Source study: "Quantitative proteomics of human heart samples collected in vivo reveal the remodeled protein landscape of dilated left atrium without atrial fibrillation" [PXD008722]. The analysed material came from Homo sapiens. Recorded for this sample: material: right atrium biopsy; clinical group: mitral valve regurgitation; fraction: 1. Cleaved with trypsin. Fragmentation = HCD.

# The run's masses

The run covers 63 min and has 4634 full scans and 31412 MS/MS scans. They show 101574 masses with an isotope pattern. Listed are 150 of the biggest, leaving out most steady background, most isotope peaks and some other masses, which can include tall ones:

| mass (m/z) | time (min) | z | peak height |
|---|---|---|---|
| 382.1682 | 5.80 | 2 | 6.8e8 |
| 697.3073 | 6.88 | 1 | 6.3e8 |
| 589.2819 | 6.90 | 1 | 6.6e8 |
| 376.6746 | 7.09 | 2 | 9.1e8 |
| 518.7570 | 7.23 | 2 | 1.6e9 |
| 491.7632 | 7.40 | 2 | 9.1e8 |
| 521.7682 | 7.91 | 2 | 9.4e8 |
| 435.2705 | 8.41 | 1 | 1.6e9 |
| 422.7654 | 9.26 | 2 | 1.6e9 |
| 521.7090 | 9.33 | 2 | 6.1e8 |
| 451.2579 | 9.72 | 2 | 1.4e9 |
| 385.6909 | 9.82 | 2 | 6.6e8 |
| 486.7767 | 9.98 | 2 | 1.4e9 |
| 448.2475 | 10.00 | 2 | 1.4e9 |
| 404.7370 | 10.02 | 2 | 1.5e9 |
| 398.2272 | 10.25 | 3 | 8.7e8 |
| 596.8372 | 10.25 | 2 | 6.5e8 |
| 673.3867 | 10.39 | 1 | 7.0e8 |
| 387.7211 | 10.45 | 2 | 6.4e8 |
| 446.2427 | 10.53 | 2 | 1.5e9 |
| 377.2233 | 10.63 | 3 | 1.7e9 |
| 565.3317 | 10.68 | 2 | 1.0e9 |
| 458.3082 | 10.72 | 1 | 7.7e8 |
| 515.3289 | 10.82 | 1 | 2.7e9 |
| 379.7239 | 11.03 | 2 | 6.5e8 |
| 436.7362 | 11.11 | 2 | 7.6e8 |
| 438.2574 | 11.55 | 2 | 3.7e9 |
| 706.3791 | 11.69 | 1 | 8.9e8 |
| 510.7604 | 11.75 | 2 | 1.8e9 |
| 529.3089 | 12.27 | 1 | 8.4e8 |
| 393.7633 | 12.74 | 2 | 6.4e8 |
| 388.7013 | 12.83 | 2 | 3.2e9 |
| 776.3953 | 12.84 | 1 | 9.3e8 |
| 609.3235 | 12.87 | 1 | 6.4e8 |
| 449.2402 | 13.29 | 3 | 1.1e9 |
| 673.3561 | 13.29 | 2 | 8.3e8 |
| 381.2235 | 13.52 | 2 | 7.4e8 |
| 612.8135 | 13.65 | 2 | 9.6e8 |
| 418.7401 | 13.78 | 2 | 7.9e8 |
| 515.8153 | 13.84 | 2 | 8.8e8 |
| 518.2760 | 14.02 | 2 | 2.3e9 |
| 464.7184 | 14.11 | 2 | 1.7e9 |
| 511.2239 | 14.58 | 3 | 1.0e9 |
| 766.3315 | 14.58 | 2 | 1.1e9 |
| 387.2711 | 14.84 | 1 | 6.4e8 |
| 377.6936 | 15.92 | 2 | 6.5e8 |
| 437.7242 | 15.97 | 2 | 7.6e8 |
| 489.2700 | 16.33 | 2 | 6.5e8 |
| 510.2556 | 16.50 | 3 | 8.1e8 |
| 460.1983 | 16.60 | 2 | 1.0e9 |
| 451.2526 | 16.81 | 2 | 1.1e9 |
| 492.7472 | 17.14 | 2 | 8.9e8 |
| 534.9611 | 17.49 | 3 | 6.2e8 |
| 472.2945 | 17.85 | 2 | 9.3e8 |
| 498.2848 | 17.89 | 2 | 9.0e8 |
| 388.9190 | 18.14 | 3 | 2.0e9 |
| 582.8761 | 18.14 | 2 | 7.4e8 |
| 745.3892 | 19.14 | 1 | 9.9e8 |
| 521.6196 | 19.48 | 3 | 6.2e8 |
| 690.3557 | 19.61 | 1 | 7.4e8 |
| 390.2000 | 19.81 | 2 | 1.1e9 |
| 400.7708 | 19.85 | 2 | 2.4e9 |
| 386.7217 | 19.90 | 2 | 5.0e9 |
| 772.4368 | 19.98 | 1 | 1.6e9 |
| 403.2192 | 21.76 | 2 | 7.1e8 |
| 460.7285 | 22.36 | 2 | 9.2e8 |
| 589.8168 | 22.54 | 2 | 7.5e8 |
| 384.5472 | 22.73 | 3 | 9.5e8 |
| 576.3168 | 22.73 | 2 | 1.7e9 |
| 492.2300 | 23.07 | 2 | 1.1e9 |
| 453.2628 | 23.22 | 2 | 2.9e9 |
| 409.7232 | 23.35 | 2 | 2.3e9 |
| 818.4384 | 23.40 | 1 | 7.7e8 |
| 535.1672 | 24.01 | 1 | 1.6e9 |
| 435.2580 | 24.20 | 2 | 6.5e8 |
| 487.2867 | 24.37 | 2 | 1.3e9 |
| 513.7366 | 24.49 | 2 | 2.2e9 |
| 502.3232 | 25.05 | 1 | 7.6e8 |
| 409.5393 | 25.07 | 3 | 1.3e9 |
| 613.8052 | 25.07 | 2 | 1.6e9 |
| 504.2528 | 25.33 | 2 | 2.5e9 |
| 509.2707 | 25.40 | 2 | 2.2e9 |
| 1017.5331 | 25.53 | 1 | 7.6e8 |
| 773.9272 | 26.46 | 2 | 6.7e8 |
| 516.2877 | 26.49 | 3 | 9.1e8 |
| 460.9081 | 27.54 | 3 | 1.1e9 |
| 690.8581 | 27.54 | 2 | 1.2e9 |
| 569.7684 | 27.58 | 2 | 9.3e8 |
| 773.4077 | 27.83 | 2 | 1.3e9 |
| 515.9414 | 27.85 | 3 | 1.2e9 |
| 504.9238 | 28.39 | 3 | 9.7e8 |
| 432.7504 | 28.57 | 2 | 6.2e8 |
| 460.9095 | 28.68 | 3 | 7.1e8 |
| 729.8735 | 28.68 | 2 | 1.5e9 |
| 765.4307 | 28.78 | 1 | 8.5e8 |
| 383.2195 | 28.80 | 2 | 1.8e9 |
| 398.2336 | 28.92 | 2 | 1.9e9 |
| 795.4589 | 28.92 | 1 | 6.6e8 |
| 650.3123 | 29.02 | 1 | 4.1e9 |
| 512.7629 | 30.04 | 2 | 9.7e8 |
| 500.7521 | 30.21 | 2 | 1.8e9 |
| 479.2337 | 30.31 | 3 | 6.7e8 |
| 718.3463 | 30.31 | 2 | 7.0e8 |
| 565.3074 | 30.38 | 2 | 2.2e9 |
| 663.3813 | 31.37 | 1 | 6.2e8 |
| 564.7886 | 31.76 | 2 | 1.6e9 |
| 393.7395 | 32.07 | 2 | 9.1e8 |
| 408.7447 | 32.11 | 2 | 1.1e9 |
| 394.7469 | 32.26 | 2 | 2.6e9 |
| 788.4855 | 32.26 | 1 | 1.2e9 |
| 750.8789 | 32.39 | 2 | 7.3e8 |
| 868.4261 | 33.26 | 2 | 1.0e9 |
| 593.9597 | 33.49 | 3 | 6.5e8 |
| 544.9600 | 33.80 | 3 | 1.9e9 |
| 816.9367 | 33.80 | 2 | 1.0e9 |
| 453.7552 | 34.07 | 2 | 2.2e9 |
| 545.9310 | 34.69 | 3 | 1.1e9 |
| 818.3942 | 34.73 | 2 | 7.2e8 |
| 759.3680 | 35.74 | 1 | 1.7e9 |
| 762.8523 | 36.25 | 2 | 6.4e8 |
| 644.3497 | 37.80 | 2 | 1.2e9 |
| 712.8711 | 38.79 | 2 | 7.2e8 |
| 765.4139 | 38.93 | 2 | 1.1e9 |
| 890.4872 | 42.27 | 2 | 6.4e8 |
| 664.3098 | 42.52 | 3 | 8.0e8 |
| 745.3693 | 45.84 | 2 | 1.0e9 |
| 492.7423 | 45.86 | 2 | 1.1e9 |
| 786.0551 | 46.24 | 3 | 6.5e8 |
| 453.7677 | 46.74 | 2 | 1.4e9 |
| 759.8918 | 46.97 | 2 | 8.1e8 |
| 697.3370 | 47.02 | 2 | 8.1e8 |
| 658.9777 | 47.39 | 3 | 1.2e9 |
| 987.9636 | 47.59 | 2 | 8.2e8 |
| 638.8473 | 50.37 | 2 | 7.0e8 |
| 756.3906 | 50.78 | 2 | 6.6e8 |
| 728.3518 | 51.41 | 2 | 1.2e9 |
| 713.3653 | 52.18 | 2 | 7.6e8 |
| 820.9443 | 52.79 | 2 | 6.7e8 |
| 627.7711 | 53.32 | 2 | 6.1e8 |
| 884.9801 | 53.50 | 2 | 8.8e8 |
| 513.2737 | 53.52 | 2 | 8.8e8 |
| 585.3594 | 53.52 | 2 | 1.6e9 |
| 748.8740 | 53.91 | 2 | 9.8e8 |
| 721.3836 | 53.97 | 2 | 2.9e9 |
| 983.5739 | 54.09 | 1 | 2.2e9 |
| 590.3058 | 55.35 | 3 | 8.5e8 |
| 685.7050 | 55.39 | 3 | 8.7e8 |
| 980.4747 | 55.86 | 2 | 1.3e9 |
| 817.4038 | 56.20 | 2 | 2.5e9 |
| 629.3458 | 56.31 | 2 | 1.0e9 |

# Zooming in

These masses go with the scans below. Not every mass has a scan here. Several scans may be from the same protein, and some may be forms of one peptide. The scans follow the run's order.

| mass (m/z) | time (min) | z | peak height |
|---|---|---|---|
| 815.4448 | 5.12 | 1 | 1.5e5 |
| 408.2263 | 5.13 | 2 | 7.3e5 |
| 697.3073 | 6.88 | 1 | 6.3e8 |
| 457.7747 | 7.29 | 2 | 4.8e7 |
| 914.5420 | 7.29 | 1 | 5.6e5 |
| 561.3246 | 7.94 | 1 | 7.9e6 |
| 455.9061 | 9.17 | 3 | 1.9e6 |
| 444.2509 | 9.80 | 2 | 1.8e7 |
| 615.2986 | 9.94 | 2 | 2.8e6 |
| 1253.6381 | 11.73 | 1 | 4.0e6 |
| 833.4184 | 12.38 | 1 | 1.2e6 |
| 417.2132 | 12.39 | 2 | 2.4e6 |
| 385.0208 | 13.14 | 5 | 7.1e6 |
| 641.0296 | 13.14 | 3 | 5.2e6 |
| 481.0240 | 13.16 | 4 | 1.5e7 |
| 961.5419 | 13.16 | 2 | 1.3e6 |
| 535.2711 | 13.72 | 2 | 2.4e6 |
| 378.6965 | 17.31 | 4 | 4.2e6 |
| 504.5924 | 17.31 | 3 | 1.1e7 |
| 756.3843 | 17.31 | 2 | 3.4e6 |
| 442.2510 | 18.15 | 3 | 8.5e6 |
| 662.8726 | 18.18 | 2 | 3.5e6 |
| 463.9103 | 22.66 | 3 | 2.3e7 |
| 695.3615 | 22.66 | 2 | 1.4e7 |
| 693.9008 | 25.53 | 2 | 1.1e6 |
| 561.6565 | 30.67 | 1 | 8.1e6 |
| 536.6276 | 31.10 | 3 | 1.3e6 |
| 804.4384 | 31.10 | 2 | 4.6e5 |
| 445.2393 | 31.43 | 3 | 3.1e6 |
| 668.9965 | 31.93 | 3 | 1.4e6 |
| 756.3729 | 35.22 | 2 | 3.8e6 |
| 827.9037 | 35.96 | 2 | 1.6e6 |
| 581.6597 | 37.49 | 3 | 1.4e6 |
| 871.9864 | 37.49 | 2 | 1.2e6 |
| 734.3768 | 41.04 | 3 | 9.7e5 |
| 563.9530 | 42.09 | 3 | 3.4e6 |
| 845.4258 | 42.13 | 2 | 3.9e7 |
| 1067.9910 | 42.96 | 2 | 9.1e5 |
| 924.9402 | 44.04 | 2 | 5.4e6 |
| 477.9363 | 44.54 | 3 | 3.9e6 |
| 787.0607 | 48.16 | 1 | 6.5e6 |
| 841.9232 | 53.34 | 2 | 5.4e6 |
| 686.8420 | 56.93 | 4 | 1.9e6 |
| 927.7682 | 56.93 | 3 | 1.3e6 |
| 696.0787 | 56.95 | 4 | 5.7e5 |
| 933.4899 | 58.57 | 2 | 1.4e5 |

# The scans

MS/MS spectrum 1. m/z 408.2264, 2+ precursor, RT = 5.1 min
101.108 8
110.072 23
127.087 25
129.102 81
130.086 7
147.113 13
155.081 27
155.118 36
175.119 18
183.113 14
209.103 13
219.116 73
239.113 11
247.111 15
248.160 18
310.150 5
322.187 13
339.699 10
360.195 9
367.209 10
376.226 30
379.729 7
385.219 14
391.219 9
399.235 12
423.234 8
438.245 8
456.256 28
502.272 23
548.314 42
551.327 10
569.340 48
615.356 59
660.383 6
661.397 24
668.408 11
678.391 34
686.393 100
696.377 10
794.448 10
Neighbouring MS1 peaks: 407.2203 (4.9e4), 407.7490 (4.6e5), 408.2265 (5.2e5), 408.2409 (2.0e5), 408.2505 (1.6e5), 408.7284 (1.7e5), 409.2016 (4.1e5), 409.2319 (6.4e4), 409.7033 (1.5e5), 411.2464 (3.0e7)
Possible identities:
1) M(ox)VIAHTK (prob. 99%)
Protein: Beta-glucuronidase (GUSB, P08236)
Ion assignments: imm. K at 101.11 | imm. H at 110.07 | y1-H2O at 129.10 | y1-NH3 at 130.09 | y1 at 147.11 | b2-CH4SO at 183.11 | a2 at 219.12 | b2 at 247.11 | y2 at 248.16 | int(AHT) at 310.15 | int(IAH) at 322.19 | b3 at 360.20 | y3-H2O at 367.21 | parent-CH4SO(2+) at 376.23 | y3 at 385.22 | int(IAHT) at 423.23 | y4-H2O at 438.25 | y4 at 456.26 | y5-H2O at 551.33 | y5 at 569.34 | y6 at 668.41

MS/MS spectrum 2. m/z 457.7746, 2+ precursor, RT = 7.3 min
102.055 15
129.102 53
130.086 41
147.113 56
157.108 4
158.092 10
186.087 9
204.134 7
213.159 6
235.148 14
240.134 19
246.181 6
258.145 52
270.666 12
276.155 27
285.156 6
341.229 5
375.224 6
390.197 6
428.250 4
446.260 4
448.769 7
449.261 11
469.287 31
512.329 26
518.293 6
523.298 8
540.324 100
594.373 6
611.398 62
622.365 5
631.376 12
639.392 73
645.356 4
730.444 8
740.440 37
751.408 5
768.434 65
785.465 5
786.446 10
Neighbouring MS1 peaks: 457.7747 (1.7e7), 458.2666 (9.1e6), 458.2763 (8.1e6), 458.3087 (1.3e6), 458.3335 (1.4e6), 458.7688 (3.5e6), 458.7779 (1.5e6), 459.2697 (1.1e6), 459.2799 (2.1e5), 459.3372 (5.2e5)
Possible identities:
1) RIAQAVEK (prob. 99%)
Protein: Beta-enolase (ENO3, P13929)
Ion assignments: imm. E at 102.06 | y1-H2O at 129.10 | y1-NH3 at 130.09 | y1 at 147.11 | b4(2+) at 235.15 | y2-H2O at 258.15 | b5(2+) at 270.67 | y2 at 276.16 | b3 at 341.23 | y3 at 375.22 | y4-H2O at 428.25 | y4 at 446.26 | parent-H2O(2+) at 448.77 | parent-NH3(2+) at 449.26 | b4 at 469.29 | a5 at 512.33 | b5-NH3 at 523.30 | b5 at 540.32 | a6 at 611.40 | b6-NH3 at 622.37 | b6 at 639.39 | y6 at 645.36 | a7 at 740.44 | b7-NH3 at 751.41 | b7 at 768.43
Apparently also in the isolation window: NAVIKADGK [z=2] - b2 at 186.09 | y2 at 204.13 | b3 at 285.16 | y4 at 390.20 | y5 at 518.29 | y6 at 631.38 | y7 at 730.44

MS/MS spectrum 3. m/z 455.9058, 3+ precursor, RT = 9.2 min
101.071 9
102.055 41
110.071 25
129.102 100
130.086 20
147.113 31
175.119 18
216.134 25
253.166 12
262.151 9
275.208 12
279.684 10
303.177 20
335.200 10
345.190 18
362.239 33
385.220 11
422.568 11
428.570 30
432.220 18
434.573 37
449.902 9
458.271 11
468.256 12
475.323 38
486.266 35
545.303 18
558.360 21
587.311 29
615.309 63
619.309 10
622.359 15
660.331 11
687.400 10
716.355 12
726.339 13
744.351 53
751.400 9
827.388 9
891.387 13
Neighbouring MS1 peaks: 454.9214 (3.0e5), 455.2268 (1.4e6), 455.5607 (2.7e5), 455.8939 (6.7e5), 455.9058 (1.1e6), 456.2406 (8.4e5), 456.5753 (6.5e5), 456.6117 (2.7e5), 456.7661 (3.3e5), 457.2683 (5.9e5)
Possible identities:
1) LRDTEEM(ox)LSKK (prob. 99%)
Protein: Charged multivesicular body protein 4b (CHMP4B, Q9H444)
Ion assignments: imm. E at 102.06 | y1-H2O at 129.10 | y1-NH3 at 130.09 | y1 at 147.11 | int(SK) at 216.13 | b2-NH3 at 253.17 | y2 at 275.21 | y3 at 362.24 | b3 at 385.22 | parent-CH4SO(3+) at 434.57 | parent-H2O(3+) at 449.90 | a4 at 458.27 | b4-H2O at 468.26 | y4 at 475.32 | b4 at 486.27 | y5-CH4SO at 558.36 | a5 at 587.31 | b5 at 615.31 | y5 at 622.36 | y6-CH4SO at 687.40 | a6 at 716.36 | b6-H2O at 726.34 | b6 at 744.35 | y6 at 751.40 | b7-CH4SO at 827.39 | b7 at 891.39

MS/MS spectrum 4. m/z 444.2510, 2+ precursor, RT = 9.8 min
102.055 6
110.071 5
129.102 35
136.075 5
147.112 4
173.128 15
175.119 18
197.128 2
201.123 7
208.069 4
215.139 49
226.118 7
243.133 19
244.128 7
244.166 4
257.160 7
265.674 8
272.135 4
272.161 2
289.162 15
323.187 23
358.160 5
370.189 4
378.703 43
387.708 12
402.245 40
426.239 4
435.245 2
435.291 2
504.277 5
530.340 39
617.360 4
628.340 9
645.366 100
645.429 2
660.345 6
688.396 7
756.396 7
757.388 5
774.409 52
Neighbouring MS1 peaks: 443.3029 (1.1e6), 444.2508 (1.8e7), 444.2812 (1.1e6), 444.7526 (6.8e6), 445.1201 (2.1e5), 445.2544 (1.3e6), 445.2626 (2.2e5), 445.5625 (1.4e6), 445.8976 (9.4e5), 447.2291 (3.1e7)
Possible identities:
1) LEDKLNR (prob. 99%)
Protein: Nuclear receptor-binding protein (NRBP1, Q9UHY1)
Ion assignments: imm. E at 102.06 | y1 at 175.12 | a2 at 215.14 | b2 at 243.13 | int(DK) at 244.13 | y4-NH3(2+) at 257.16 | y4(2+) at 265.67 | y2-NH3 at 272.14 | y2 at 289.16 | y5(2+) at 323.19 | b3 at 358.16 | y6-H2O(2+) at 378.70 | y6(2+) at 387.71 | y3 at 402.25 | parent-H2O(2+) at 435.25 | y4 at 530.34 | y5-NH3 at 628.34 | y5 at 645.37 | y6-H2O at 756.40 | y6-NH3 at 757.39 | y6 at 774.41

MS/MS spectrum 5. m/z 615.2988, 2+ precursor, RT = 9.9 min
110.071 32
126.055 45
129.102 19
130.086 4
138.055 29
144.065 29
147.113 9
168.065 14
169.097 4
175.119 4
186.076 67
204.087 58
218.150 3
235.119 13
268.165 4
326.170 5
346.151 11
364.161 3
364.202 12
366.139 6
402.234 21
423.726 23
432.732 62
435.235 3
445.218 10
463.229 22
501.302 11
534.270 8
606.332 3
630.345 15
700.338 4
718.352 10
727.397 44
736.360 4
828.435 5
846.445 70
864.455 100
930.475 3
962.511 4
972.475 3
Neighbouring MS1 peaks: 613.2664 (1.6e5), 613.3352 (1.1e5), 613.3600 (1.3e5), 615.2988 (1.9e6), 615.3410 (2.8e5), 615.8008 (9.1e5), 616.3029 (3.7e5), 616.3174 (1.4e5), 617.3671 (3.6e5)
Possible identities:
1) HPEVPS(O-HexNAc1Hex1)AK (prob. 90%)
Protein: Versican core protein (VCAN, P13611)
Ion assignments: imm. H at 110.07 | y1-H2O at 129.10 | y1-NH3 at 130.09 | HexNAc fragment oxonium at 138.06 | HexNAc fragment oxonium at 144.07 | y1 at 147.11 | HexNAc-2H2O oxonium at 168.07 | HexNAc-H2O oxonium at 186.08 | HexNAc oxonium at 204.09 | y2 at 218.15 | b2 at 235.12 | int(PEV) at 326.17 | b3-H2O at 346.15 | b3 at 364.16 | y7(2+) at 364.20 | HexHexNAc oxonium at 366.14 | y4 at 402.23 | Y0(2+) at 432.73 | a4 at 435.24 | b4-H2O at 445.22 | b4 at 463.23 | y5 at 501.30 | Y1(2+) at 534.27 | y6 at 630.35 | b7-H2O at 700.34 | b7 at 718.35 | y7 at 727.40 | Y0 at 864.46

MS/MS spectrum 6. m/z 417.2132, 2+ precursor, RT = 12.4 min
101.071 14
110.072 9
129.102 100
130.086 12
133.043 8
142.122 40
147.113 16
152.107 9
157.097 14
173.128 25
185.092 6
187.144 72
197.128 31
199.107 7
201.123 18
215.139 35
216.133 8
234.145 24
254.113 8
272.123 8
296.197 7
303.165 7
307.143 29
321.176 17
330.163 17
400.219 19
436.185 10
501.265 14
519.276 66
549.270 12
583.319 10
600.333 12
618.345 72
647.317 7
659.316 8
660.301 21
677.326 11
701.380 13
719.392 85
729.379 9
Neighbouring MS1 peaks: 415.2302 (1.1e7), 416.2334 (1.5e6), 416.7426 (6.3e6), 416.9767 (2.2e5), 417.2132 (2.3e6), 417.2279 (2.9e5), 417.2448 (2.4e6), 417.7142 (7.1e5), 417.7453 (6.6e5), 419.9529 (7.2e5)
Possible identities:
1) GVQLEC(cam)K (prob. 99%)
Protein: Mothers against decapentaplegic homolog 4 (SMAD4, Q13485)
Ion assignments: imm. Q at 101.07 | a2 at 129.10 | y1-NH3 at 130.09 | imm. C(cam) at 133.04 | y1 at 147.11 | b2 at 157.10 | y2 at 307.14 | y5-H2O(2+) at 330.16 | y3 at 436.19 | y4 at 549.27 | y5-H2O at 659.32 | y5-NH3 at 660.30 | y5 at 677.33

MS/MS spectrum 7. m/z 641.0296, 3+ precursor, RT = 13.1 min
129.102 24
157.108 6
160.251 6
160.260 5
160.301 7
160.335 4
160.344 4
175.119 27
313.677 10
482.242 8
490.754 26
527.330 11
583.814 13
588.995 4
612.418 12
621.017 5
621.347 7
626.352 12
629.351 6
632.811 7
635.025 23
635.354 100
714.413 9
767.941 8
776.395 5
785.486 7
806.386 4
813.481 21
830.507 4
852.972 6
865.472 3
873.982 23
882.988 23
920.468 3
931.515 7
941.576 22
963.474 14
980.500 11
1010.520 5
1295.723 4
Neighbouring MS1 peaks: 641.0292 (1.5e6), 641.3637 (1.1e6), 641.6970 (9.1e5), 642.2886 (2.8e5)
Possible identities:
1) RTEITIVKPQESAHRR (prob. 90%)
Protein: Septin-9 (SEPTIN9, Q9UHD8)
Ion assignments: y1-H2O at 157.11 | y1 at 175.12 | y5(2+) at 313.68 | y8-NH3(2+) at 482.24 | y8(2+) at 490.75 | y15(3+) at 589.00 | y5 at 626.35 | parent-H2O(3+) at 635.03 | parent-NH3(3+) at 635.35 | b6 at 714.41 | y13(2+) at 767.94 | a7 at 785.49 | b7 at 813.48 | b15-NH3(2+) at 865.47 | b15(2+) at 873.98 | y15(2+) at 882.99 | b8 at 941.58 | y8-NH3 at 963.47 | y8 at 980.50 | b11 at 1295.72

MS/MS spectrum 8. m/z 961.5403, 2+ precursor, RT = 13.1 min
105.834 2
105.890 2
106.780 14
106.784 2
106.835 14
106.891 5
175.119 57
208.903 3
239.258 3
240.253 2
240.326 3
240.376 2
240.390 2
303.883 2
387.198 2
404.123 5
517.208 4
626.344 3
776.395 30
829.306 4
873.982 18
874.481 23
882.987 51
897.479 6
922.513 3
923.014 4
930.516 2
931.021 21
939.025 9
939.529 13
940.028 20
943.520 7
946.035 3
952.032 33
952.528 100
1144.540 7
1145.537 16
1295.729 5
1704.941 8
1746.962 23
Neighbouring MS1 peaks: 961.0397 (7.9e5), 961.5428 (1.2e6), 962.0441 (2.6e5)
Possible identities: no reliable match

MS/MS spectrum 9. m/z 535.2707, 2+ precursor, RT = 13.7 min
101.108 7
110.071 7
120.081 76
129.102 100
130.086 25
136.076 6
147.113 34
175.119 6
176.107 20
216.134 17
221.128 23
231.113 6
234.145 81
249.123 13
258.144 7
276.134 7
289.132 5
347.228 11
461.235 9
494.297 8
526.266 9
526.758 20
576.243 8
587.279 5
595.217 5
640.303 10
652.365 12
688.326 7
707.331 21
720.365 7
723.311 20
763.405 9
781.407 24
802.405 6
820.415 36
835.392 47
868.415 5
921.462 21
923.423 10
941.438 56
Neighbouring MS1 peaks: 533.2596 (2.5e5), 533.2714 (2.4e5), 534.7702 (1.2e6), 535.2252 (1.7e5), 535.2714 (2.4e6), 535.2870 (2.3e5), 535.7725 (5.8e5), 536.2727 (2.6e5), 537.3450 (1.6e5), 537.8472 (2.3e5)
Possible identities:
1) KC(cam)ESAFLSK (prob. 99%)
Protein: Large ribosomal subunit protein eL24 (RPL24, P83731)
Ion assignments: a1 at 101.11 | imm. F at 120.08 | y1-H2O at 129.10 | y1-NH3 at 130.09 | y1 at 147.11 | y2-H2O at 216.13 | y2 at 234.15 | b2 at 289.13 | y3 at 347.23 | y4 at 494.30 | parent-H2O(2+) at 526.27 | parent-NH3(2+) at 526.76 | b5 at 576.24 | y6 at 652.37 | b6 at 723.31 | y7 at 781.41 | b8 at 923.42 | y8 at 941.44

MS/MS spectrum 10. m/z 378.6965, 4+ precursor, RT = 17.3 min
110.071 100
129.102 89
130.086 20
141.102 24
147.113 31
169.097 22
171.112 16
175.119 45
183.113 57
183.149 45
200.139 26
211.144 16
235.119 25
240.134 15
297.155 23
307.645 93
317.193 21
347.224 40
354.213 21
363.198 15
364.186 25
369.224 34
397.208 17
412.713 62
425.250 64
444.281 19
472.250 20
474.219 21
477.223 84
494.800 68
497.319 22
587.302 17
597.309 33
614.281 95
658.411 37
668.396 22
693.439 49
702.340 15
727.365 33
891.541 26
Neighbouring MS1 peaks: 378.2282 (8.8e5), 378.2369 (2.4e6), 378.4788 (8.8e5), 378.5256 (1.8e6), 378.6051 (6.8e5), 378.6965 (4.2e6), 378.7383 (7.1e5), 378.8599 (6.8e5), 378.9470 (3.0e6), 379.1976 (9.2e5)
Possible identities:
1) TKDELTPLHC(cam)AAR (prob. 99%)
Protein: Ankyrin-1 (ANK1, P16157)
Ion assignments: imm. H at 110.07 | y1 at 175.12 | y5(2+) at 307.65 | y3 at 317.19 | y6(2+) at 364.19 | y7(2+) at 412.71 | b4 at 474.22 | y4 at 477.22 | b5 at 587.30 | y5 at 614.28 | y6 at 727.37

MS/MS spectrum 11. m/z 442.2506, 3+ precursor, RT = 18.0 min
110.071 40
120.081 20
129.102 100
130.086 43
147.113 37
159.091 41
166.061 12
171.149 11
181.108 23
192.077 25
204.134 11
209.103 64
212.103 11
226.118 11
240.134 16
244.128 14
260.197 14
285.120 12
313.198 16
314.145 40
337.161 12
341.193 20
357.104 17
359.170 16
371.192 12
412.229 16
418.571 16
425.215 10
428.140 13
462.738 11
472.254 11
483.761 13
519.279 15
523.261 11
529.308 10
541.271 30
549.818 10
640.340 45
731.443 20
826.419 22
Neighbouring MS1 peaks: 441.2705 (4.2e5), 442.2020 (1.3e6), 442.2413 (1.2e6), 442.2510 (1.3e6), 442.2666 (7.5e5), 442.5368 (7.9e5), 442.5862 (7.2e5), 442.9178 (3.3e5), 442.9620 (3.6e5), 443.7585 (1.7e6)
Possible identities:
1) AHQEKPNFIIK (prob. 99%)
Protein: Histidine--tRNA ligase, mitochondrial (HARS2, P49590)
Ion assignments: imm. H at 110.07 | imm. F at 120.08 | y1-H2O at 129.10 | y1-NH3 at 130.09 | y1 at 147.11 | a2 at 181.11 | b2 at 209.10 | y2 at 260.20 | b3 at 337.16 | int(PNF) at 359.17 | y10(3+) at 418.57 | int(PNFI) at 472.25 | int(HQEK) at 523.26 | y9-H2O(2+) at 549.82 | y6 at 731.44

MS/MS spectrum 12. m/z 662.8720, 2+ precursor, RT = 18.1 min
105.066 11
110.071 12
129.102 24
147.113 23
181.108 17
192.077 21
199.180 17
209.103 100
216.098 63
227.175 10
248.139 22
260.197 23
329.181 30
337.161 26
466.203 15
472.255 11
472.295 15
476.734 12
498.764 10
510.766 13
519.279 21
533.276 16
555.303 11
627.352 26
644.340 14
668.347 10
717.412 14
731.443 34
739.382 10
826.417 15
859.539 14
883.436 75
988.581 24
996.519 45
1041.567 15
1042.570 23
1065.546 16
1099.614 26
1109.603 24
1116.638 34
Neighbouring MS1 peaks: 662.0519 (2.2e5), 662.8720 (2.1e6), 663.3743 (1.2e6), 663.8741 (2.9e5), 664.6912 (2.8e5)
Same neutral mass as scan 11, at another charge and at about the same time. Shared peaks include that scan's b2, b3, y1, y2 and y6.
Possible identities:
1) AHQEKPNFIIK (prob. 99%)
Protein: Histidine--tRNA ligase, mitochondrial (HARS2, P49590)
Ion assignments: imm. H at 110.07 | y1-H2O at 129.10 | y1 at 147.11 | a2 at 181.11 | int(II-CO) at 199.18 | b2 at 209.10 | int(II) at 227.18 | y2 at 260.20 | b3 at 337.16 | b4 at 466.20 | int(PNFI) at 472.26 | b8(2+) at 476.73 | b9(2+) at 533.28 | y10(2+) at 627.35 | y6 at 731.44 | y7 at 859.54 | y8 at 988.58 | b9 at 1065.55 | y9-NH3 at 1099.61 | y9 at 1116.64

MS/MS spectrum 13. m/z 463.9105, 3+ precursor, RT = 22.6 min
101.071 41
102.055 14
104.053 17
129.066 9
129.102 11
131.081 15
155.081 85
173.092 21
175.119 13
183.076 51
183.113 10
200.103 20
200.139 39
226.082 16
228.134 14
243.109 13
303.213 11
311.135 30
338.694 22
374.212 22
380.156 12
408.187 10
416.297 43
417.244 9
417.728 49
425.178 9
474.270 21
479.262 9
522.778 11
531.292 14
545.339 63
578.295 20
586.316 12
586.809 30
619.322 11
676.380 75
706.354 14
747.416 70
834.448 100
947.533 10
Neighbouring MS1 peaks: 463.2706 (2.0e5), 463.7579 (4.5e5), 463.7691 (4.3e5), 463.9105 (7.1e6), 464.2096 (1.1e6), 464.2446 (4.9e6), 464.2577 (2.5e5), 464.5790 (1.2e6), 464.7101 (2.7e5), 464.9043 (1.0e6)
Possible identities:
1) EAQNLSAMEIRK (prob. 99%)
Protein: Isoleucine--tRNA ligase, mitochondrial (IARS2, Q9NSE4)
Ion assignments: imm. Q at 101.07 | a1 at 102.06 | imm. M at 104.05 | y1-H2O at 129.10 | a2 at 173.09 | b2-H2O at 183.08 | int(AQ) at 200.10 | y3-NH3(2+) at 200.14 | int(NL) at 228.13 | int(QN) at 243.11 | y2 at 303.21 | b3-H2O at 311.14 | y5(2+) at 338.69 | y6(2+) at 374.21 | y3 at 416.30 | y7(2+) at 417.73 | b4-H2O at 425.18 | y8(2+) at 474.27 | y9-NH3(2+) at 522.78 | y9(2+) at 531.29 | y4 at 545.34 | y10-H2O(2+) at 586.32 | y10-NH3(2+) at 586.81 | y5 at 676.38 | y6 at 747.42 | y7 at 834.45 | y8 at 947.53

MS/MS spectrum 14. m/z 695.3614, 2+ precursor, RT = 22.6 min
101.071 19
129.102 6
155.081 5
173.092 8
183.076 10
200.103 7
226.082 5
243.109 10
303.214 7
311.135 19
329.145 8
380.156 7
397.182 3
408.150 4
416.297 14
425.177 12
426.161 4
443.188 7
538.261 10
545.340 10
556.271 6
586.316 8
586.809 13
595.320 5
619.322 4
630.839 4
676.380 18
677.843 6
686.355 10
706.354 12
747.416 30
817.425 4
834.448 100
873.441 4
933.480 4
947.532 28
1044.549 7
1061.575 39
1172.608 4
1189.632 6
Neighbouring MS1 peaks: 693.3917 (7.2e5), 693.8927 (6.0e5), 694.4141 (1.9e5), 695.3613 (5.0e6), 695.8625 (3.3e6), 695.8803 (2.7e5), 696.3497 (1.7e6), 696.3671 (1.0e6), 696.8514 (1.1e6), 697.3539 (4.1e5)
Same neutral mass as scan 13, at another charge and at about the same time. Shared peaks include that scan's y2, y3, y4, y5, y6, y7 and y8.
Possible identities:
1) EAQNLSAMEIRK (prob. 99%)
Protein: Isoleucine--tRNA ligase, mitochondrial (IARS2, Q9NSE4)
Ion assignments: imm. Q at 101.07 | y1-H2O at 129.10 | a2 at 173.09 | b2-H2O at 183.08 | int(AQ) at 200.10 | int(QN) at 243.11 | y2 at 303.21 | b3-H2O at 311.14 | b3 at 329.15 | y3 at 416.30 | b4-H2O at 425.18 | b4-NH3 at 426.16 | b4 at 443.19 | b5-H2O at 538.26 | y4 at 545.34 | b5 at 556.27 | y10-H2O(2+) at 586.32 | y10-NH3(2+) at 586.81 | y10(2+) at 595.32 | y11(2+) at 630.84 | y5 at 676.38 | parent-H2O(2+) at 686.36 | y6 at 747.42 | y7-NH3 at 817.43 | y7 at 834.45 | y8 at 947.53 | y9-NH3 at 1044.55 | y9 at 1061.58 | y10-NH3 at 1172.61 | y10 at 1189.63

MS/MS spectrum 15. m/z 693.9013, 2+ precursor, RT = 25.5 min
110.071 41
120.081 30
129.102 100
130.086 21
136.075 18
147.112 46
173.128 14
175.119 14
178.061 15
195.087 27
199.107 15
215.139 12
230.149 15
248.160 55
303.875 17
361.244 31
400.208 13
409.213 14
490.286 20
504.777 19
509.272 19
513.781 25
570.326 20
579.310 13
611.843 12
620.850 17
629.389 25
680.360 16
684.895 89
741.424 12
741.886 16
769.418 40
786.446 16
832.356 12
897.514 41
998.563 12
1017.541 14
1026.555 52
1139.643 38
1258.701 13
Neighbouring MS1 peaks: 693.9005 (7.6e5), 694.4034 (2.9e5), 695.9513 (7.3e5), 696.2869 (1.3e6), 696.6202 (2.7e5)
Possible identities:
1) ELREQLKELTK (prob. 99%)
Protein: 26S proteasome regulatory subunit 10B (PSMC6, P62333)
Ion assignments: y1-H2O at 129.10 | y1-NH3 at 130.09 | y1 at 147.11 | a2 at 215.14 | y2-H2O at 230.15 | y2 at 248.16 | y3 at 361.24 | y4 at 490.29 | b8-H2O(2+) at 504.78 | b8(2+) at 513.78 | b9(2+) at 570.33 | b10-H2O(2+) at 611.84 | b10(2+) at 620.85 | parent-H2O(2+) at 684.90 | a6 at 741.42 | b6 at 769.42 | b7 at 897.51 | a8 at 998.56 | b8 at 1026.56 | b9 at 1139.64

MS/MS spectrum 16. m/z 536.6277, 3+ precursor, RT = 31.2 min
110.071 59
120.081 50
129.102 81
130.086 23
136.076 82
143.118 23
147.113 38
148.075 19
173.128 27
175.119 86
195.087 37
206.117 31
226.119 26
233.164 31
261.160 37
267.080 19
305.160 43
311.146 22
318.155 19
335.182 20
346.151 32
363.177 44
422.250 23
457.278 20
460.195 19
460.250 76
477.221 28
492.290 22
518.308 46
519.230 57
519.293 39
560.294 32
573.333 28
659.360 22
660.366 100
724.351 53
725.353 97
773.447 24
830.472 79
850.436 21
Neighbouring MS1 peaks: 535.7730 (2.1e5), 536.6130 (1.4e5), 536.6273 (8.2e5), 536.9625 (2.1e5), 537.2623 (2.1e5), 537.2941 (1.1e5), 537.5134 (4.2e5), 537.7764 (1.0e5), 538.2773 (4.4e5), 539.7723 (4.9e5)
Possible identities:
1) GHKVPC(cam)VGLSIGVER (prob. 99%)
Protein: Histidine--tRNA ligase, mitochondrial (HARS2, P49590)
Ion assignments: imm. H at 110.07 | y1 at 175.12 | b2 at 195.09 | b4 at 422.25 | y4 at 460.25 | y5 at 573.33 | y6 at 660.37 | y7 at 773.45 | y8 at 830.47

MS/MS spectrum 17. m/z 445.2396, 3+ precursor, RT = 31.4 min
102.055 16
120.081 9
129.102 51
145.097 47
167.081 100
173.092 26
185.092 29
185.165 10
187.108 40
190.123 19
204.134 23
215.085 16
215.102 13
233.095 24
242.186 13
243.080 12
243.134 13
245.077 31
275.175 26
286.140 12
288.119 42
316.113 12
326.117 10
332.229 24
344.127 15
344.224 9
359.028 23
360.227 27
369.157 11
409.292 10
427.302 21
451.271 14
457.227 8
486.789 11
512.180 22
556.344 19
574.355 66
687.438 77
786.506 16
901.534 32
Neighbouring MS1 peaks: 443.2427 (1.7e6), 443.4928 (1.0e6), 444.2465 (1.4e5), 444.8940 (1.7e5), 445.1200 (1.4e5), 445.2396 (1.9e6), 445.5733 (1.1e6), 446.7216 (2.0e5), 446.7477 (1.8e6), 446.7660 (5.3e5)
Possible identities:
1) EMTADVIELKGK (prob. 99%)
Protein: Isoleucine--tRNA ligase, mitochondrial (IARS2, Q9NSE4)
Ion assignments: a1 at 102.06 | y1-H2O at 129.10 | y2-NH3 at 187.11 | y2 at 204.13 | a2 at 233.10 | b2-H2O at 243.08 | int(ADV) at 286.14 | int(TAD) at 288.12 | y3 at 332.23 | b3-H2O at 344.13 | y6(2+) at 344.22 | y4-H2O at 427.30 | y8(2+) at 451.27 | int(DVIE) at 457.23 | y9(2+) at 486.79 | y5-H2O at 556.34 | y5 at 574.36 | y6 at 687.44 | y7 at 786.51 | y8 at 901.53

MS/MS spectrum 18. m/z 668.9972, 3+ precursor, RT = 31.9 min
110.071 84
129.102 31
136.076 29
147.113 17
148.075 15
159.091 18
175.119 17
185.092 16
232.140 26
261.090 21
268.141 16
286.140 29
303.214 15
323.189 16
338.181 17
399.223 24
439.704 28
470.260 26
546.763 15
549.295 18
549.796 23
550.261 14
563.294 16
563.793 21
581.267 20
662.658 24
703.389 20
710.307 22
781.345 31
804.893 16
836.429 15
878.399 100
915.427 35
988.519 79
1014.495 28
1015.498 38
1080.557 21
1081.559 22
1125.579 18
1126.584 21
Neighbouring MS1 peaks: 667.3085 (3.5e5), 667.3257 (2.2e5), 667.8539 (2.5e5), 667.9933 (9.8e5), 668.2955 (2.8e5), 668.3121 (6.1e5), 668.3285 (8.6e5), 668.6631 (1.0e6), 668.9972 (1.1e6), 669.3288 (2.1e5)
Possible identities: unidentified

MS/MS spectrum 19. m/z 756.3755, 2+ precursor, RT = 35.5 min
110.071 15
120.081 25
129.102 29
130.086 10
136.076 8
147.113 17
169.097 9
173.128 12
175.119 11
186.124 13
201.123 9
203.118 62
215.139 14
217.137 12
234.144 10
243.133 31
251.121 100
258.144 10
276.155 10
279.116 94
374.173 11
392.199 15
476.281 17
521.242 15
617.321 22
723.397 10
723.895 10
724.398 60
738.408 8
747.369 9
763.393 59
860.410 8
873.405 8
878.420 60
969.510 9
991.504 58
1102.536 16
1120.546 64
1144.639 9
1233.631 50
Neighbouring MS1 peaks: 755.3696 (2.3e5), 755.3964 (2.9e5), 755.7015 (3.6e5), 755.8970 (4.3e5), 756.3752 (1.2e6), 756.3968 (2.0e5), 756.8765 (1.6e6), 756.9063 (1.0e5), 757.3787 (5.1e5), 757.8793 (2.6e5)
Possible identities:
1) FMIELDGTENKSK (prob. 99%)
Protein: Beta-enolase (ENO3, P13929)
Ion assignments: imm. F at 120.08 | y1-H2O at 129.10 | y1-NH3 at 130.09 | y1 at 147.11 | int(IE-CO) at 215.14 | y2 at 234.14 | int(IE) at 243.13 | a2 at 251.12 | b2 at 279.12 | int(MIE) at 374.17 | b3 at 392.20 | y4 at 476.28 | b4 at 521.24 | y11(2+) at 617.32 | parent-H2O(2+) at 747.37 | y7 at 763.39 | y8-H2O at 860.41 | y8 at 878.42 | y9 at 991.50 | y10-H2O at 1102.54 | y10 at 1120.55 | y11 at 1233.63

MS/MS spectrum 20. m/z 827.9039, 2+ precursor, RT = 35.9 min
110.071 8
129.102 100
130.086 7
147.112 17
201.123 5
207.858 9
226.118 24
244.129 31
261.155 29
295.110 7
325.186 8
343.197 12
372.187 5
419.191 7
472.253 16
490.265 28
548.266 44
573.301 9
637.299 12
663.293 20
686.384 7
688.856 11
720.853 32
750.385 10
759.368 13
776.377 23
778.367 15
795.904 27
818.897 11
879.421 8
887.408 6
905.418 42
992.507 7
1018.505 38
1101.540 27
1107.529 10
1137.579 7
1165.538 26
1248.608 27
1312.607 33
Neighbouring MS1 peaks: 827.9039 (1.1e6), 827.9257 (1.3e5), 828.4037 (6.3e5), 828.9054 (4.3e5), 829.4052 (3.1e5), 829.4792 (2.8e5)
Possible identities:
1) VDKFM(ox)IELDGTENK (prob. 99%)
Protein: Beta-enolase (ENO3, P13929)
Ion assignments: y1-H2O at 129.10 | y1-NH3 at 130.09 | y1 at 147.11 | y2-NH3 at 244.13 | y2 at 261.16 | int(FM(ox)) at 295.11 | b3-H2O at 325.19 | b3 at 343.20 | y3-H2O at 372.19 | b4-H2O at 472.25 | b4 at 490.27 | y5 at 548.27 | b5-CH4SO at 573.30 | b5 at 637.30 | y6 at 663.29 | b6-CH4SO at 686.38 | y12-CH4SO(2+) at 688.86 | y12(2+) at 720.85 | b6 at 750.39 | y7 at 776.38 | y13(2+) at 778.37 | parent-CH4SO(2+) at 795.90 | parent-H2O(2+) at 818.90 | b7 at 879.42 | y8-H2O at 887.41 | y8 at 905.42 | b8 at 992.51 | y9 at 1018.51 | y10-CH4SO at 1101.54 | b9 at 1107.53 | y10 at 1165.54 | y11-CH4SO at 1248.61 | y11 at 1312.61

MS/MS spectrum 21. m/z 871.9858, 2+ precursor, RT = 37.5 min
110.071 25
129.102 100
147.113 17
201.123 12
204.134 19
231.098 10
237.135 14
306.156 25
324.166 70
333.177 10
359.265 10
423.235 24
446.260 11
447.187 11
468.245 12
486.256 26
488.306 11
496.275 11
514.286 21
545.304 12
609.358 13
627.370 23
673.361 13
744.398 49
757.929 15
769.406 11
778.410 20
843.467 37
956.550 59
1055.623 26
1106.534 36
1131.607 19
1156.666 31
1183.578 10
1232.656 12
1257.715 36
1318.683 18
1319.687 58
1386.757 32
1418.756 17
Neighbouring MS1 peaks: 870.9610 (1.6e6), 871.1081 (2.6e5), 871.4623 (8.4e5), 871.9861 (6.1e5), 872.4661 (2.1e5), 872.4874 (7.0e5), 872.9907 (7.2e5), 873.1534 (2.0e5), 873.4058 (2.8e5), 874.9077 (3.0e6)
Possible identities:
1) DLKETTVLVAQNGNIK (prob. 99%)
Protein: Versican core protein (VCAN, P13611)
Ion assignments: y1-H2O at 129.10 | y1 at 147.11 | a2 at 201.12 | b4-H2O at 468.25 | b4 at 486.26 | y5 at 545.30 | y6 at 673.36 | y7 at 744.40 | y14(2+) at 757.93 | b7-H2O at 769.41 | y8 at 843.47 | y9 at 956.55 | y10 at 1055.62 | y11 at 1156.67 | y12 at 1257.72 | y13 at 1386.76
Apparently also in the isolation window: VSHVSTGGGASLELLEGK [z=2] - y2 at 204.13 | b3 at 324.17 | y3 at 333.18 | b4 at 423.24 | y4 at 446.26 | y14 at 1318.68

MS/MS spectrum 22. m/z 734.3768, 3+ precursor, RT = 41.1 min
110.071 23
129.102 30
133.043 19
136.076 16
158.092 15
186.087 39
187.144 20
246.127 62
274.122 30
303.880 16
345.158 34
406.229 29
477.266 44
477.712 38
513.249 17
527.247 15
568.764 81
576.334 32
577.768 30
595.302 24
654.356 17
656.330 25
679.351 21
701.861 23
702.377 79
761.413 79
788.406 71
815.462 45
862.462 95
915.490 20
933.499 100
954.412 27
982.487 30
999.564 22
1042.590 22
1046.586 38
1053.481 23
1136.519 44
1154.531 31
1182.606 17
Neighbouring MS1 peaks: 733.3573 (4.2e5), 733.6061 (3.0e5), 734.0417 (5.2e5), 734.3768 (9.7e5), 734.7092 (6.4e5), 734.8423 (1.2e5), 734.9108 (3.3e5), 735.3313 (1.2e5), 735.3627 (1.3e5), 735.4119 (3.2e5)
Possible identities:
1) C(cam)LAIHPDM(ox)VTIATGQVAGTTK selected as M+1 (prob. 95%)
Protein: Echinoderm microtubule-associated protein-like 2 (EML2, O95834)
Ion assignments: imm. H at 110.07 | y1-H2O at 129.10 | a1 at 133.04 | int(GQ-CO) at 158.09 | int(GQ) at 186.09 | a2 at 246.13 | b2 at 274.12 | b3 at 345.16 | y4 at 406.23 | y5 at 477.27 | b8(2+) at 477.71 | b9(2+) at 527.25 | b10-H2O(2+) at 568.76 | y6 at 576.33 | b10(2+) at 577.77 | b5 at 595.30 | y8 at 761.41 | y9 at 862.46 | y10-H2O at 915.49 | y10 at 933.50 | b8 at 954.41 | y11 at 1046.59 | b9 at 1053.48 | b10-H2O at 1136.52 | b10 at 1154.53

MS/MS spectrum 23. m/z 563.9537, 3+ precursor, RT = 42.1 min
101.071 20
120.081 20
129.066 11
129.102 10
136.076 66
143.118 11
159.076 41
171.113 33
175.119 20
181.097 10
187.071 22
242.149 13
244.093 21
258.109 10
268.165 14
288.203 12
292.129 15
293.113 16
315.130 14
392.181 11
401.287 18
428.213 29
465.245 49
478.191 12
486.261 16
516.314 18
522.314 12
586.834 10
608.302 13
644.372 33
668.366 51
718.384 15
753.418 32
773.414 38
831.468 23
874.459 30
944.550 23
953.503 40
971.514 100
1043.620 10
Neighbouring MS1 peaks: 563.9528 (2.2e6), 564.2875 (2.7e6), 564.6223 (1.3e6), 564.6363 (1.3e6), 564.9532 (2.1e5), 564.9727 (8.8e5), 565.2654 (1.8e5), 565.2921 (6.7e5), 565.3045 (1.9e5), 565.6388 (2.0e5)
Possible identities:
1) IGAADYQPTEQDILR (prob. 99%)
Protein: Guanine nucleotide-binding protein G(o) subunit alpha (GNAO1, P09471)
Ion assignments: imm. Q at 101.07 | int(GA) at 129.07 | imm. Y at 136.08 | a2 at 143.12 | int(AD-CO) at 159.08 | b2 at 171.11 | y1 at 175.12 | int(AD) at 187.07 | b3 at 242.15 | int(QD) at 244.09 | int(EQ) at 258.11 | y2 at 288.20 | int(YQ) at 292.13 | int(GAAD) at 315.13 | y3 at 401.29 | b5 at 428.21 | int(ADYQ) at 478.19 | y8(2+) at 486.26 | y4 at 516.31 | y5 at 644.37 | y6 at 773.41 | y7 at 874.46 | y8-H2O at 953.50 | y8 at 971.51

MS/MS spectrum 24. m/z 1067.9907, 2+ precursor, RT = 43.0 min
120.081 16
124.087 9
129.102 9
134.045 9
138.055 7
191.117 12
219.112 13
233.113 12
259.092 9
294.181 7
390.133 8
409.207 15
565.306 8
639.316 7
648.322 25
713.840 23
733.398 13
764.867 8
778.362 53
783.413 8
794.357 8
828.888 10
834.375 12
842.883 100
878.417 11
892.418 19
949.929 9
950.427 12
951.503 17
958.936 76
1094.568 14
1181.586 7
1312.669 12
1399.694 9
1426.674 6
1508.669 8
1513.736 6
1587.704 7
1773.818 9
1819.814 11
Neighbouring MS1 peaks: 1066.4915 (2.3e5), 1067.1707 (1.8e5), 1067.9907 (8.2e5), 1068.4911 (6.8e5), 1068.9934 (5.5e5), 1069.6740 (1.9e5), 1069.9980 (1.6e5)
Possible identities:
1) FAPPVDRPAPTYSNMEEVD (prob. 99%)
Protein: Isoform 3 of Ubiquitin carboxyl-terminal hydrolase 19 (USP19, O94966-3) (or a close relative)
Ion assignments: imm. F at 120.08 | y1 at 134.05 | a2 at 191.12 | b2 at 219.11 | y2 at 233.11 | int(EE) at 259.09 | int(PPV) at 294.18 | int(MEE) at 390.13 | int(PPVD) at 409.21 | int(PPVDR) at 565.31 | b12-NH3(2+) at 648.32 | b7 at 783.41 | b16-H2O(2+) at 878.42 | y17-H2O(2+) at 949.93 | y17-NH3(2+) at 950.43 | b9 at 951.50 | y17(2+) at 958.94 | b12 at 1312.67 | b13 at 1399.69 | y13 at 1508.67 | b14 at 1513.74 | b16 at 1773.82 | y16 at 1819.81

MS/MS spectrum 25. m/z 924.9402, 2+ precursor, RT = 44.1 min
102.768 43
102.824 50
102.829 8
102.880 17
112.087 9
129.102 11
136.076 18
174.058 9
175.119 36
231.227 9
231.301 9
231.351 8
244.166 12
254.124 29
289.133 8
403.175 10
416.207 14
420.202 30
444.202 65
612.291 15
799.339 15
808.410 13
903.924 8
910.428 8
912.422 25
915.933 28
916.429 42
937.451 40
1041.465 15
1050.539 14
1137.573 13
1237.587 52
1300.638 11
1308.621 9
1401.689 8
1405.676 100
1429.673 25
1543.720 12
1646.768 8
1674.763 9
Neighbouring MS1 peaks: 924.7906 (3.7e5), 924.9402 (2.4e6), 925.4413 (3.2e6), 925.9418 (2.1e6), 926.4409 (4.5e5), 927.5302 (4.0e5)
Possible identities:
1) (ac)-MNRPAPVEISYENMR (prob. 99%)
Protein: Protein tyrosine phosphatase type IVA 2 (PTP4A2, Q12974)
Ion assignments: imm. R-NH3 at 112.09 | imm. Y at 136.08 | b1 at 174.06 | y1 at 175.12 | y2-NH3 at 289.13 | y3-NH3 at 403.18 | a3 at 416.21 | y3 at 420.20 | b3 at 444.20 | b5 at 612.29 | y6 at 799.34 | b7 at 808.41 | y7 at 912.42 | parent-H2O(2+) at 915.93 | parent-NH3(2+) at 916.43 | b8 at 937.45 | y8 at 1041.47 | b9 at 1050.54 | b10 at 1137.57 | y10 at 1237.59 | b11 at 1300.64 | y11 at 1308.62 | a12 at 1401.69 | y12 at 1405.68 | b12 at 1429.67 | b13 at 1543.72 | a14 at 1646.77 | b14 at 1674.76

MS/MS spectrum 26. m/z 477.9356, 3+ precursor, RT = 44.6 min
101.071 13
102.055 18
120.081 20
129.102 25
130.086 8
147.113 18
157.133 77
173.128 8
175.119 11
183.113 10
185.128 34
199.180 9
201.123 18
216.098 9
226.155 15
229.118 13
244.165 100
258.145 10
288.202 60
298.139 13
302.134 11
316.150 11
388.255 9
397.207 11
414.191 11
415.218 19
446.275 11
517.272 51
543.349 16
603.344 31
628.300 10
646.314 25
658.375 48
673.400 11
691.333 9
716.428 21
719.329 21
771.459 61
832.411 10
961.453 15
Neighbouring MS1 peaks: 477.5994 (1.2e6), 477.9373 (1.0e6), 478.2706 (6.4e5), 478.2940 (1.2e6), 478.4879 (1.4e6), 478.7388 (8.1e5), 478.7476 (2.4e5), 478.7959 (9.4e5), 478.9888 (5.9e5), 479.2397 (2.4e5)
Possible identities:
1) GKFLINLEGGDIR (prob. 95%)
Protein: Isoleucine--tRNA ligase, mitochondrial (IARS2, Q9NSE4)
Ion assignments: imm. E at 102.06 | imm. F at 120.08 | y1 at 175.12 | y2 at 288.20 | b4 at 446.28 | y5 at 517.27 | y6-H2O at 628.30 | y6 at 646.31 | b6 at 673.40
Apparently also in the isolation window: IDSLSAQLSQLQK [z=3] - y1 at 147.11 | b2 at 229.12 | b3 at 316.15 | y3 at 388.26 | y5 at 603.34 | y6 at 716.43

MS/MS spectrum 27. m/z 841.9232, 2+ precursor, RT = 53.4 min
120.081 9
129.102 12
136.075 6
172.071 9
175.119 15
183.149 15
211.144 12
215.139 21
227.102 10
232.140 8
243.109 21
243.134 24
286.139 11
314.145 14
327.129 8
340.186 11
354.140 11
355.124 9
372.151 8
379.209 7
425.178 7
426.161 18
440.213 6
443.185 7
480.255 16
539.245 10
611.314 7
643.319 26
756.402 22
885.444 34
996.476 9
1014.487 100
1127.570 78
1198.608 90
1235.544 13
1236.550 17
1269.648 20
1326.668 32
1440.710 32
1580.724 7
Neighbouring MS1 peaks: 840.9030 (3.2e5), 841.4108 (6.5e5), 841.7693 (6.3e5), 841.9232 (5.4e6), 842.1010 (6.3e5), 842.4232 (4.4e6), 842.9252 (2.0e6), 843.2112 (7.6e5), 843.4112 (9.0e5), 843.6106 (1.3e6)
Possible identities:
1) IENGAAIEEIYTFGR (prob. 99%)
Protein: Serine/threonine-protein kinase 33 (STK33, Q9BYT3)
Ion assignments: imm. F at 120.08 | imm. Y at 136.08 | int(NG) at 172.07 | y1 at 175.12 | a2 at 215.14 | y2 at 232.14 | int(NGA) at 243.11 | b2 at 243.13 | int(NGAA) at 314.15 | int(ENGA) at 372.15 | y3 at 379.21 | y4 at 480.26 | b6-NH3 at 539.25 | y5 at 643.32 | y6 at 756.40 | y7 at 885.44 | y8-H2O at 996.48 | y8 at 1014.49 | y9 at 1127.57 | y10 at 1198.61 | y11 at 1269.65 | y12 at 1326.67 | y13 at 1440.71

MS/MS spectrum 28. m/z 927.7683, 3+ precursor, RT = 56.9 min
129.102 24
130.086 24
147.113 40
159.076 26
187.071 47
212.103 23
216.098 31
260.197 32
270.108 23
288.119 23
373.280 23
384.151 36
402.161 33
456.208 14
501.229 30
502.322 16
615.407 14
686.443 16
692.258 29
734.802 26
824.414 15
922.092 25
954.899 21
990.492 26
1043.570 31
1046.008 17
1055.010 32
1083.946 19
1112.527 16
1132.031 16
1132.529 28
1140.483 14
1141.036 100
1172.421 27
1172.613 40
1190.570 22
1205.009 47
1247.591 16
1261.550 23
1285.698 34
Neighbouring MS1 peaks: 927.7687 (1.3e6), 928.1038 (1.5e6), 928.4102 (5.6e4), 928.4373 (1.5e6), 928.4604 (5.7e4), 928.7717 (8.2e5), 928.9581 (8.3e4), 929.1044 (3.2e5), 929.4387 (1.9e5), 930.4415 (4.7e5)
Possible identities:
1) DATNVGDEGGFAPNILENNEALELLK, carrying a calcium ion in place of two protons (+37.947 Da) at an undetermined site (prob. 90%)
Protein: Beta-enolase (ENO3, P13929)
Ion assignments: y1-H2O at 129.10 | y1-NH3 at 130.09 | y1 at 147.11 | a2 at 159.08 | b2 at 187.07 | int(PN) at 212.10 | int(TN) at 216.10 | y2 at 260.20 | b3-H2O at 270.11 | b3 at 288.12 | y3 at 373.28 | b4-H2O at 384.15 | b4 at 402.16 | b5 at 501.23 | y4 at 502.32 | y5 at 615.41 | y6 at 686.44 | parent-NH3(3+) at 922.09 | y9 at 1043.57 | y19-H2O(2+) at 1046.01 | y19(2+) at 1055.01 | y20(2+) at 1112.53 | y21-H2O(2+) at 1132.03 | y21-NH3(2+) at 1132.53 | y21(2+) at 1141.04 | b12 at 1172.42 | y10 at 1172.61 | y22(2+) at 1190.57 | y23(2+) at 1247.59 | y11 at 1285.70

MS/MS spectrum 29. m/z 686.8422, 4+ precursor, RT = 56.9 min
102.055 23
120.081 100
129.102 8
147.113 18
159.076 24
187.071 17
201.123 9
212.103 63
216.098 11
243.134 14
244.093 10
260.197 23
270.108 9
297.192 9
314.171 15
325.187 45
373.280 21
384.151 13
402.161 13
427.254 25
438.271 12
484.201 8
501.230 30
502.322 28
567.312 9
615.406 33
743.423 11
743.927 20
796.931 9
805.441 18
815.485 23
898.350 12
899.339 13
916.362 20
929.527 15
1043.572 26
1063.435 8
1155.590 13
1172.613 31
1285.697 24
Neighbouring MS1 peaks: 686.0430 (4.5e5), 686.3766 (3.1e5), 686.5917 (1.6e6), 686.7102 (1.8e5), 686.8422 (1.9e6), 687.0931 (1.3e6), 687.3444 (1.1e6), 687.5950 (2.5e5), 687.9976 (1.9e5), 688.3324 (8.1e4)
Possible identities:
1) DATNVGDEGGFAPNILENNEALELLK selected as M+1 (prob. 99%)
Protein: Beta-enolase (ENO3, P13929)
Ion assignments: imm. E at 102.06 | imm. F at 120.08 | y1-H2O at 129.10 | y1 at 147.11 | a2 at 159.08 | b2 at 187.07 | int(PN) at 212.10 | int(TN) at 216.10 | int(LE) at 243.13 | int(EN) at 244.09 | y2 at 260.20 | b3-H2O at 270.11 | int(EAL) at 314.17 | int(PNI) at 325.19 | y3 at 373.28 | b4-H2O at 384.15 | b4 at 402.16 | int(ALEL) at 427.25 | int(PNIL) at 438.27 | b5-NH3 at 484.20 | b5 at 501.23 | y4 at 502.32 | int(PNILE) at 567.31 | y5 at 615.41 | y14-NH3(2+) at 796.93 | y14(2+) at 805.44 | y7 at 815.49 | b10-H2O at 898.35 | b10-NH3 at 899.34 | b10 at 916.36 | y8 at 929.53 | y9 at 1043.57 | b11 at 1063.44 | y10-NH3 at 1155.59 | y10 at 1172.61 | y11 at 1285.70

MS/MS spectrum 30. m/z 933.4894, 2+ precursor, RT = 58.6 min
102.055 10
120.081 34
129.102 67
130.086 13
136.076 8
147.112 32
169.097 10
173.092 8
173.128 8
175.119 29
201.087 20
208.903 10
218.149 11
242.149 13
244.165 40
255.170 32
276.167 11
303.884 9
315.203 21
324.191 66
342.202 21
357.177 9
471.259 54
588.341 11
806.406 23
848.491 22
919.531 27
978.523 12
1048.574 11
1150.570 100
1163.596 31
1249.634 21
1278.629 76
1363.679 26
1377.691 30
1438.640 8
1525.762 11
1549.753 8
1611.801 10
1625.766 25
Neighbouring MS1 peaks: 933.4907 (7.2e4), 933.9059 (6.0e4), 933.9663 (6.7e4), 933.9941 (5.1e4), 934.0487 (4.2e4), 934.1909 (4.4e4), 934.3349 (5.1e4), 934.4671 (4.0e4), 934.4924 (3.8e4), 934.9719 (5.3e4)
Possible identities:
1) (fo)-LLSFVDDEAFIRDVAK (prob. 85%)
2) none of these (prob. 15%)
Protein: Glycogen phosphorylase, muscle form (PYGM, P11217)
Ion assignments: imm. E at 102.06 | imm. F at 120.08 | y1-H2O at 129.10 | y1-NH3 at 130.09 | y1 at 147.11 | int(EA-CO) at 173.09 | int(EA) at 201.09 | y2 at 218.15 | b2 at 255.17 | b3-H2O at 324.19 | b3 at 342.20 | b4-H2O at 471.26 | b5 at 588.34 | y14(2+) at 806.41 | y7 at 848.49 | y8 at 919.53 | y9 at 1048.57 | y10 at 1163.60 | b11 at 1278.63 | y12 at 1377.69 | b13 at 1549.75 | y14 at 1611.80

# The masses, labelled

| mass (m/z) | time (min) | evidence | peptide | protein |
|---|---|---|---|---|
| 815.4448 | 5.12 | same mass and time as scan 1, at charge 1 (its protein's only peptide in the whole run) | M(ox)VIAHTK | GUSB (rests on one peptide) |
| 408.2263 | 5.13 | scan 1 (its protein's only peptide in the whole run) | M(ox)VIAHTK | GUSB (rests on one peptide) |
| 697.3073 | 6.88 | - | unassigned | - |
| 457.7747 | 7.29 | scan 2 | RIAQAVEK | ENO3 |
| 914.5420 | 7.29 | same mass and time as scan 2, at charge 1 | RIAQAVEK | ENO3 |
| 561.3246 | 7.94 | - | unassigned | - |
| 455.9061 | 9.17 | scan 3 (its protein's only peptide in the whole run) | LRDTEEM(ox)LSKK | CHMP4B (rests on one peptide) |
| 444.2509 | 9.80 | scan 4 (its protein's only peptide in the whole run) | LEDKLNR | NRBP1 (rests on one peptide) |
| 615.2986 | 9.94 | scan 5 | HPEVPS(O-HexNAc1Hex1)AK | VCAN |
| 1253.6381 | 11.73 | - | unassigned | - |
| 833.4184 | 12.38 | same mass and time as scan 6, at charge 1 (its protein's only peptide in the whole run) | GVQLEC(cam)K | SMAD4 (rests on one peptide) |
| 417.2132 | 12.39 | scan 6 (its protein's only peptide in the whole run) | GVQLEC(cam)K | SMAD4 (rests on one peptide) |
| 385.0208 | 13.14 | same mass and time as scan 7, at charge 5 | RTEITIVKPQESAHRR | SEPTIN9 |
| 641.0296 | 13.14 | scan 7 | RTEITIVKPQESAHRR | SEPTIN9 |
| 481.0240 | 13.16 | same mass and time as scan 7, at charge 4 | RTEITIVKPQESAHRR | SEPTIN9 |
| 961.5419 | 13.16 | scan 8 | unassigned | - |
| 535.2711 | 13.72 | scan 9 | KC(cam)ESAFLSK | RPL24 |
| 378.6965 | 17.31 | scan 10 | TKDELTPLHC(cam)AAR | ANK1 |
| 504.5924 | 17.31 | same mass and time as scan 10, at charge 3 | TKDELTPLHC(cam)AAR | ANK1 |
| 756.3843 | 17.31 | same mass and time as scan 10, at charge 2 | TKDELTPLHC(cam)AAR | ANK1 |
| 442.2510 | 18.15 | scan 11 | AHQEKPNFIIK | HARS2 |
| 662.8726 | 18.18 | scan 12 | AHQEKPNFIIK | HARS2 |
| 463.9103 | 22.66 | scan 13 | EAQNLSAMEIRK | IARS2 |
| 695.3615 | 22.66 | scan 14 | EAQNLSAMEIRK | IARS2 |
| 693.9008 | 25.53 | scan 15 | ELREQLKELTK | PSMC6 |
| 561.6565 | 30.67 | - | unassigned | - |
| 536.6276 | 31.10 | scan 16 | GHKVPC(cam)VGLSIGVER | HARS2 |
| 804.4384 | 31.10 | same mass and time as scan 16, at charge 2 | GHKVPC(cam)VGLSIGVER | HARS2 |
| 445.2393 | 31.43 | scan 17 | EMTADVIELKGK | IARS2 |
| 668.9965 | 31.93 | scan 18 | unassigned | - |
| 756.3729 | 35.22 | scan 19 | FMIELDGTENKSK | ENO3 |
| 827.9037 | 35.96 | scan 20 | VDKFM(ox)IELDGTENK | ENO3 |
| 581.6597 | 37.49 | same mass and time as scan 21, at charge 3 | DLKETTVLVAQNGNIK | VCAN |
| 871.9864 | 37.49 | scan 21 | DLKETTVLVAQNGNIK | VCAN |
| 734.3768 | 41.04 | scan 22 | C(cam)LAIHPDM(ox)VTIATGQVAGTTK selected as M+1 | EML2 |
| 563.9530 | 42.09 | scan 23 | IGAADYQPTEQDILR | GNAO1 |
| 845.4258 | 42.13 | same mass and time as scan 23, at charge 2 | IGAADYQPTEQDILR | GNAO1 |
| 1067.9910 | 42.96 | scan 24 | FAPPVDRPAPTYSNMEEVD | USP19 (or a close relative) |
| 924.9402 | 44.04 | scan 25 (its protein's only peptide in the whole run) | (ac)-MNRPAPVEISYENMR | PTP4A2 (rests on one peptide) |
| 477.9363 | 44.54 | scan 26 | GKFLINLEGGDIR | IARS2 |
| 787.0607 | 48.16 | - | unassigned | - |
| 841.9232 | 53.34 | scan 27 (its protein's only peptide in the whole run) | IENGAAIEEIYTFGR | STK33 (rests on one peptide) |
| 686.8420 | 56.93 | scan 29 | DATNVGDEGGFAPNILENNEALELLK selected as M+1 | ENO3 |
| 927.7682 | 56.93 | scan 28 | DATNVGDEGGFAPNILENNEALELLK and a calcium ion in place of two protons (+37.947 Da), position not fixed by the fragments | ENO3 |
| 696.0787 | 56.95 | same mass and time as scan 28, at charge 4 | DATNVGDEGGFAPNILENNEALELLK, carrying a calcium ion in place of two protons (+37.947 Da) at an undetermined site | ENO3 |
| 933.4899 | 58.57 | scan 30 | (fo)-LLSFVDDEAFIRDVAK | PYGM |

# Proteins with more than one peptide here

- Scans 2, 19, 20, 28 and 29: 4 peptides of Beta-enolase (ENO3, P13929). These scans cover residues 90-105, 203-228 and 327-334 of its 434 residues.
- Scans 5 and 21: 2 peptides of Versican core protein (VCAN, P13611). These scans cover residues 77-92 and 2468-2475 of its 3396 residues.
- Scans 11, 12 and 16: 2 peptides of Histidine--tRNA ligase, mitochondrial (HARS2, P49590). These scans cover residues 48-58 and 375-389 of its 506 residues.
- Scans 13, 14, 17 and 26: 3 peptides of Isoleucine--tRNA ligase, mitochondrial (IARS2, Q9NSE4). These scans cover residues 171-182 and 948-970 of its 1012 residues.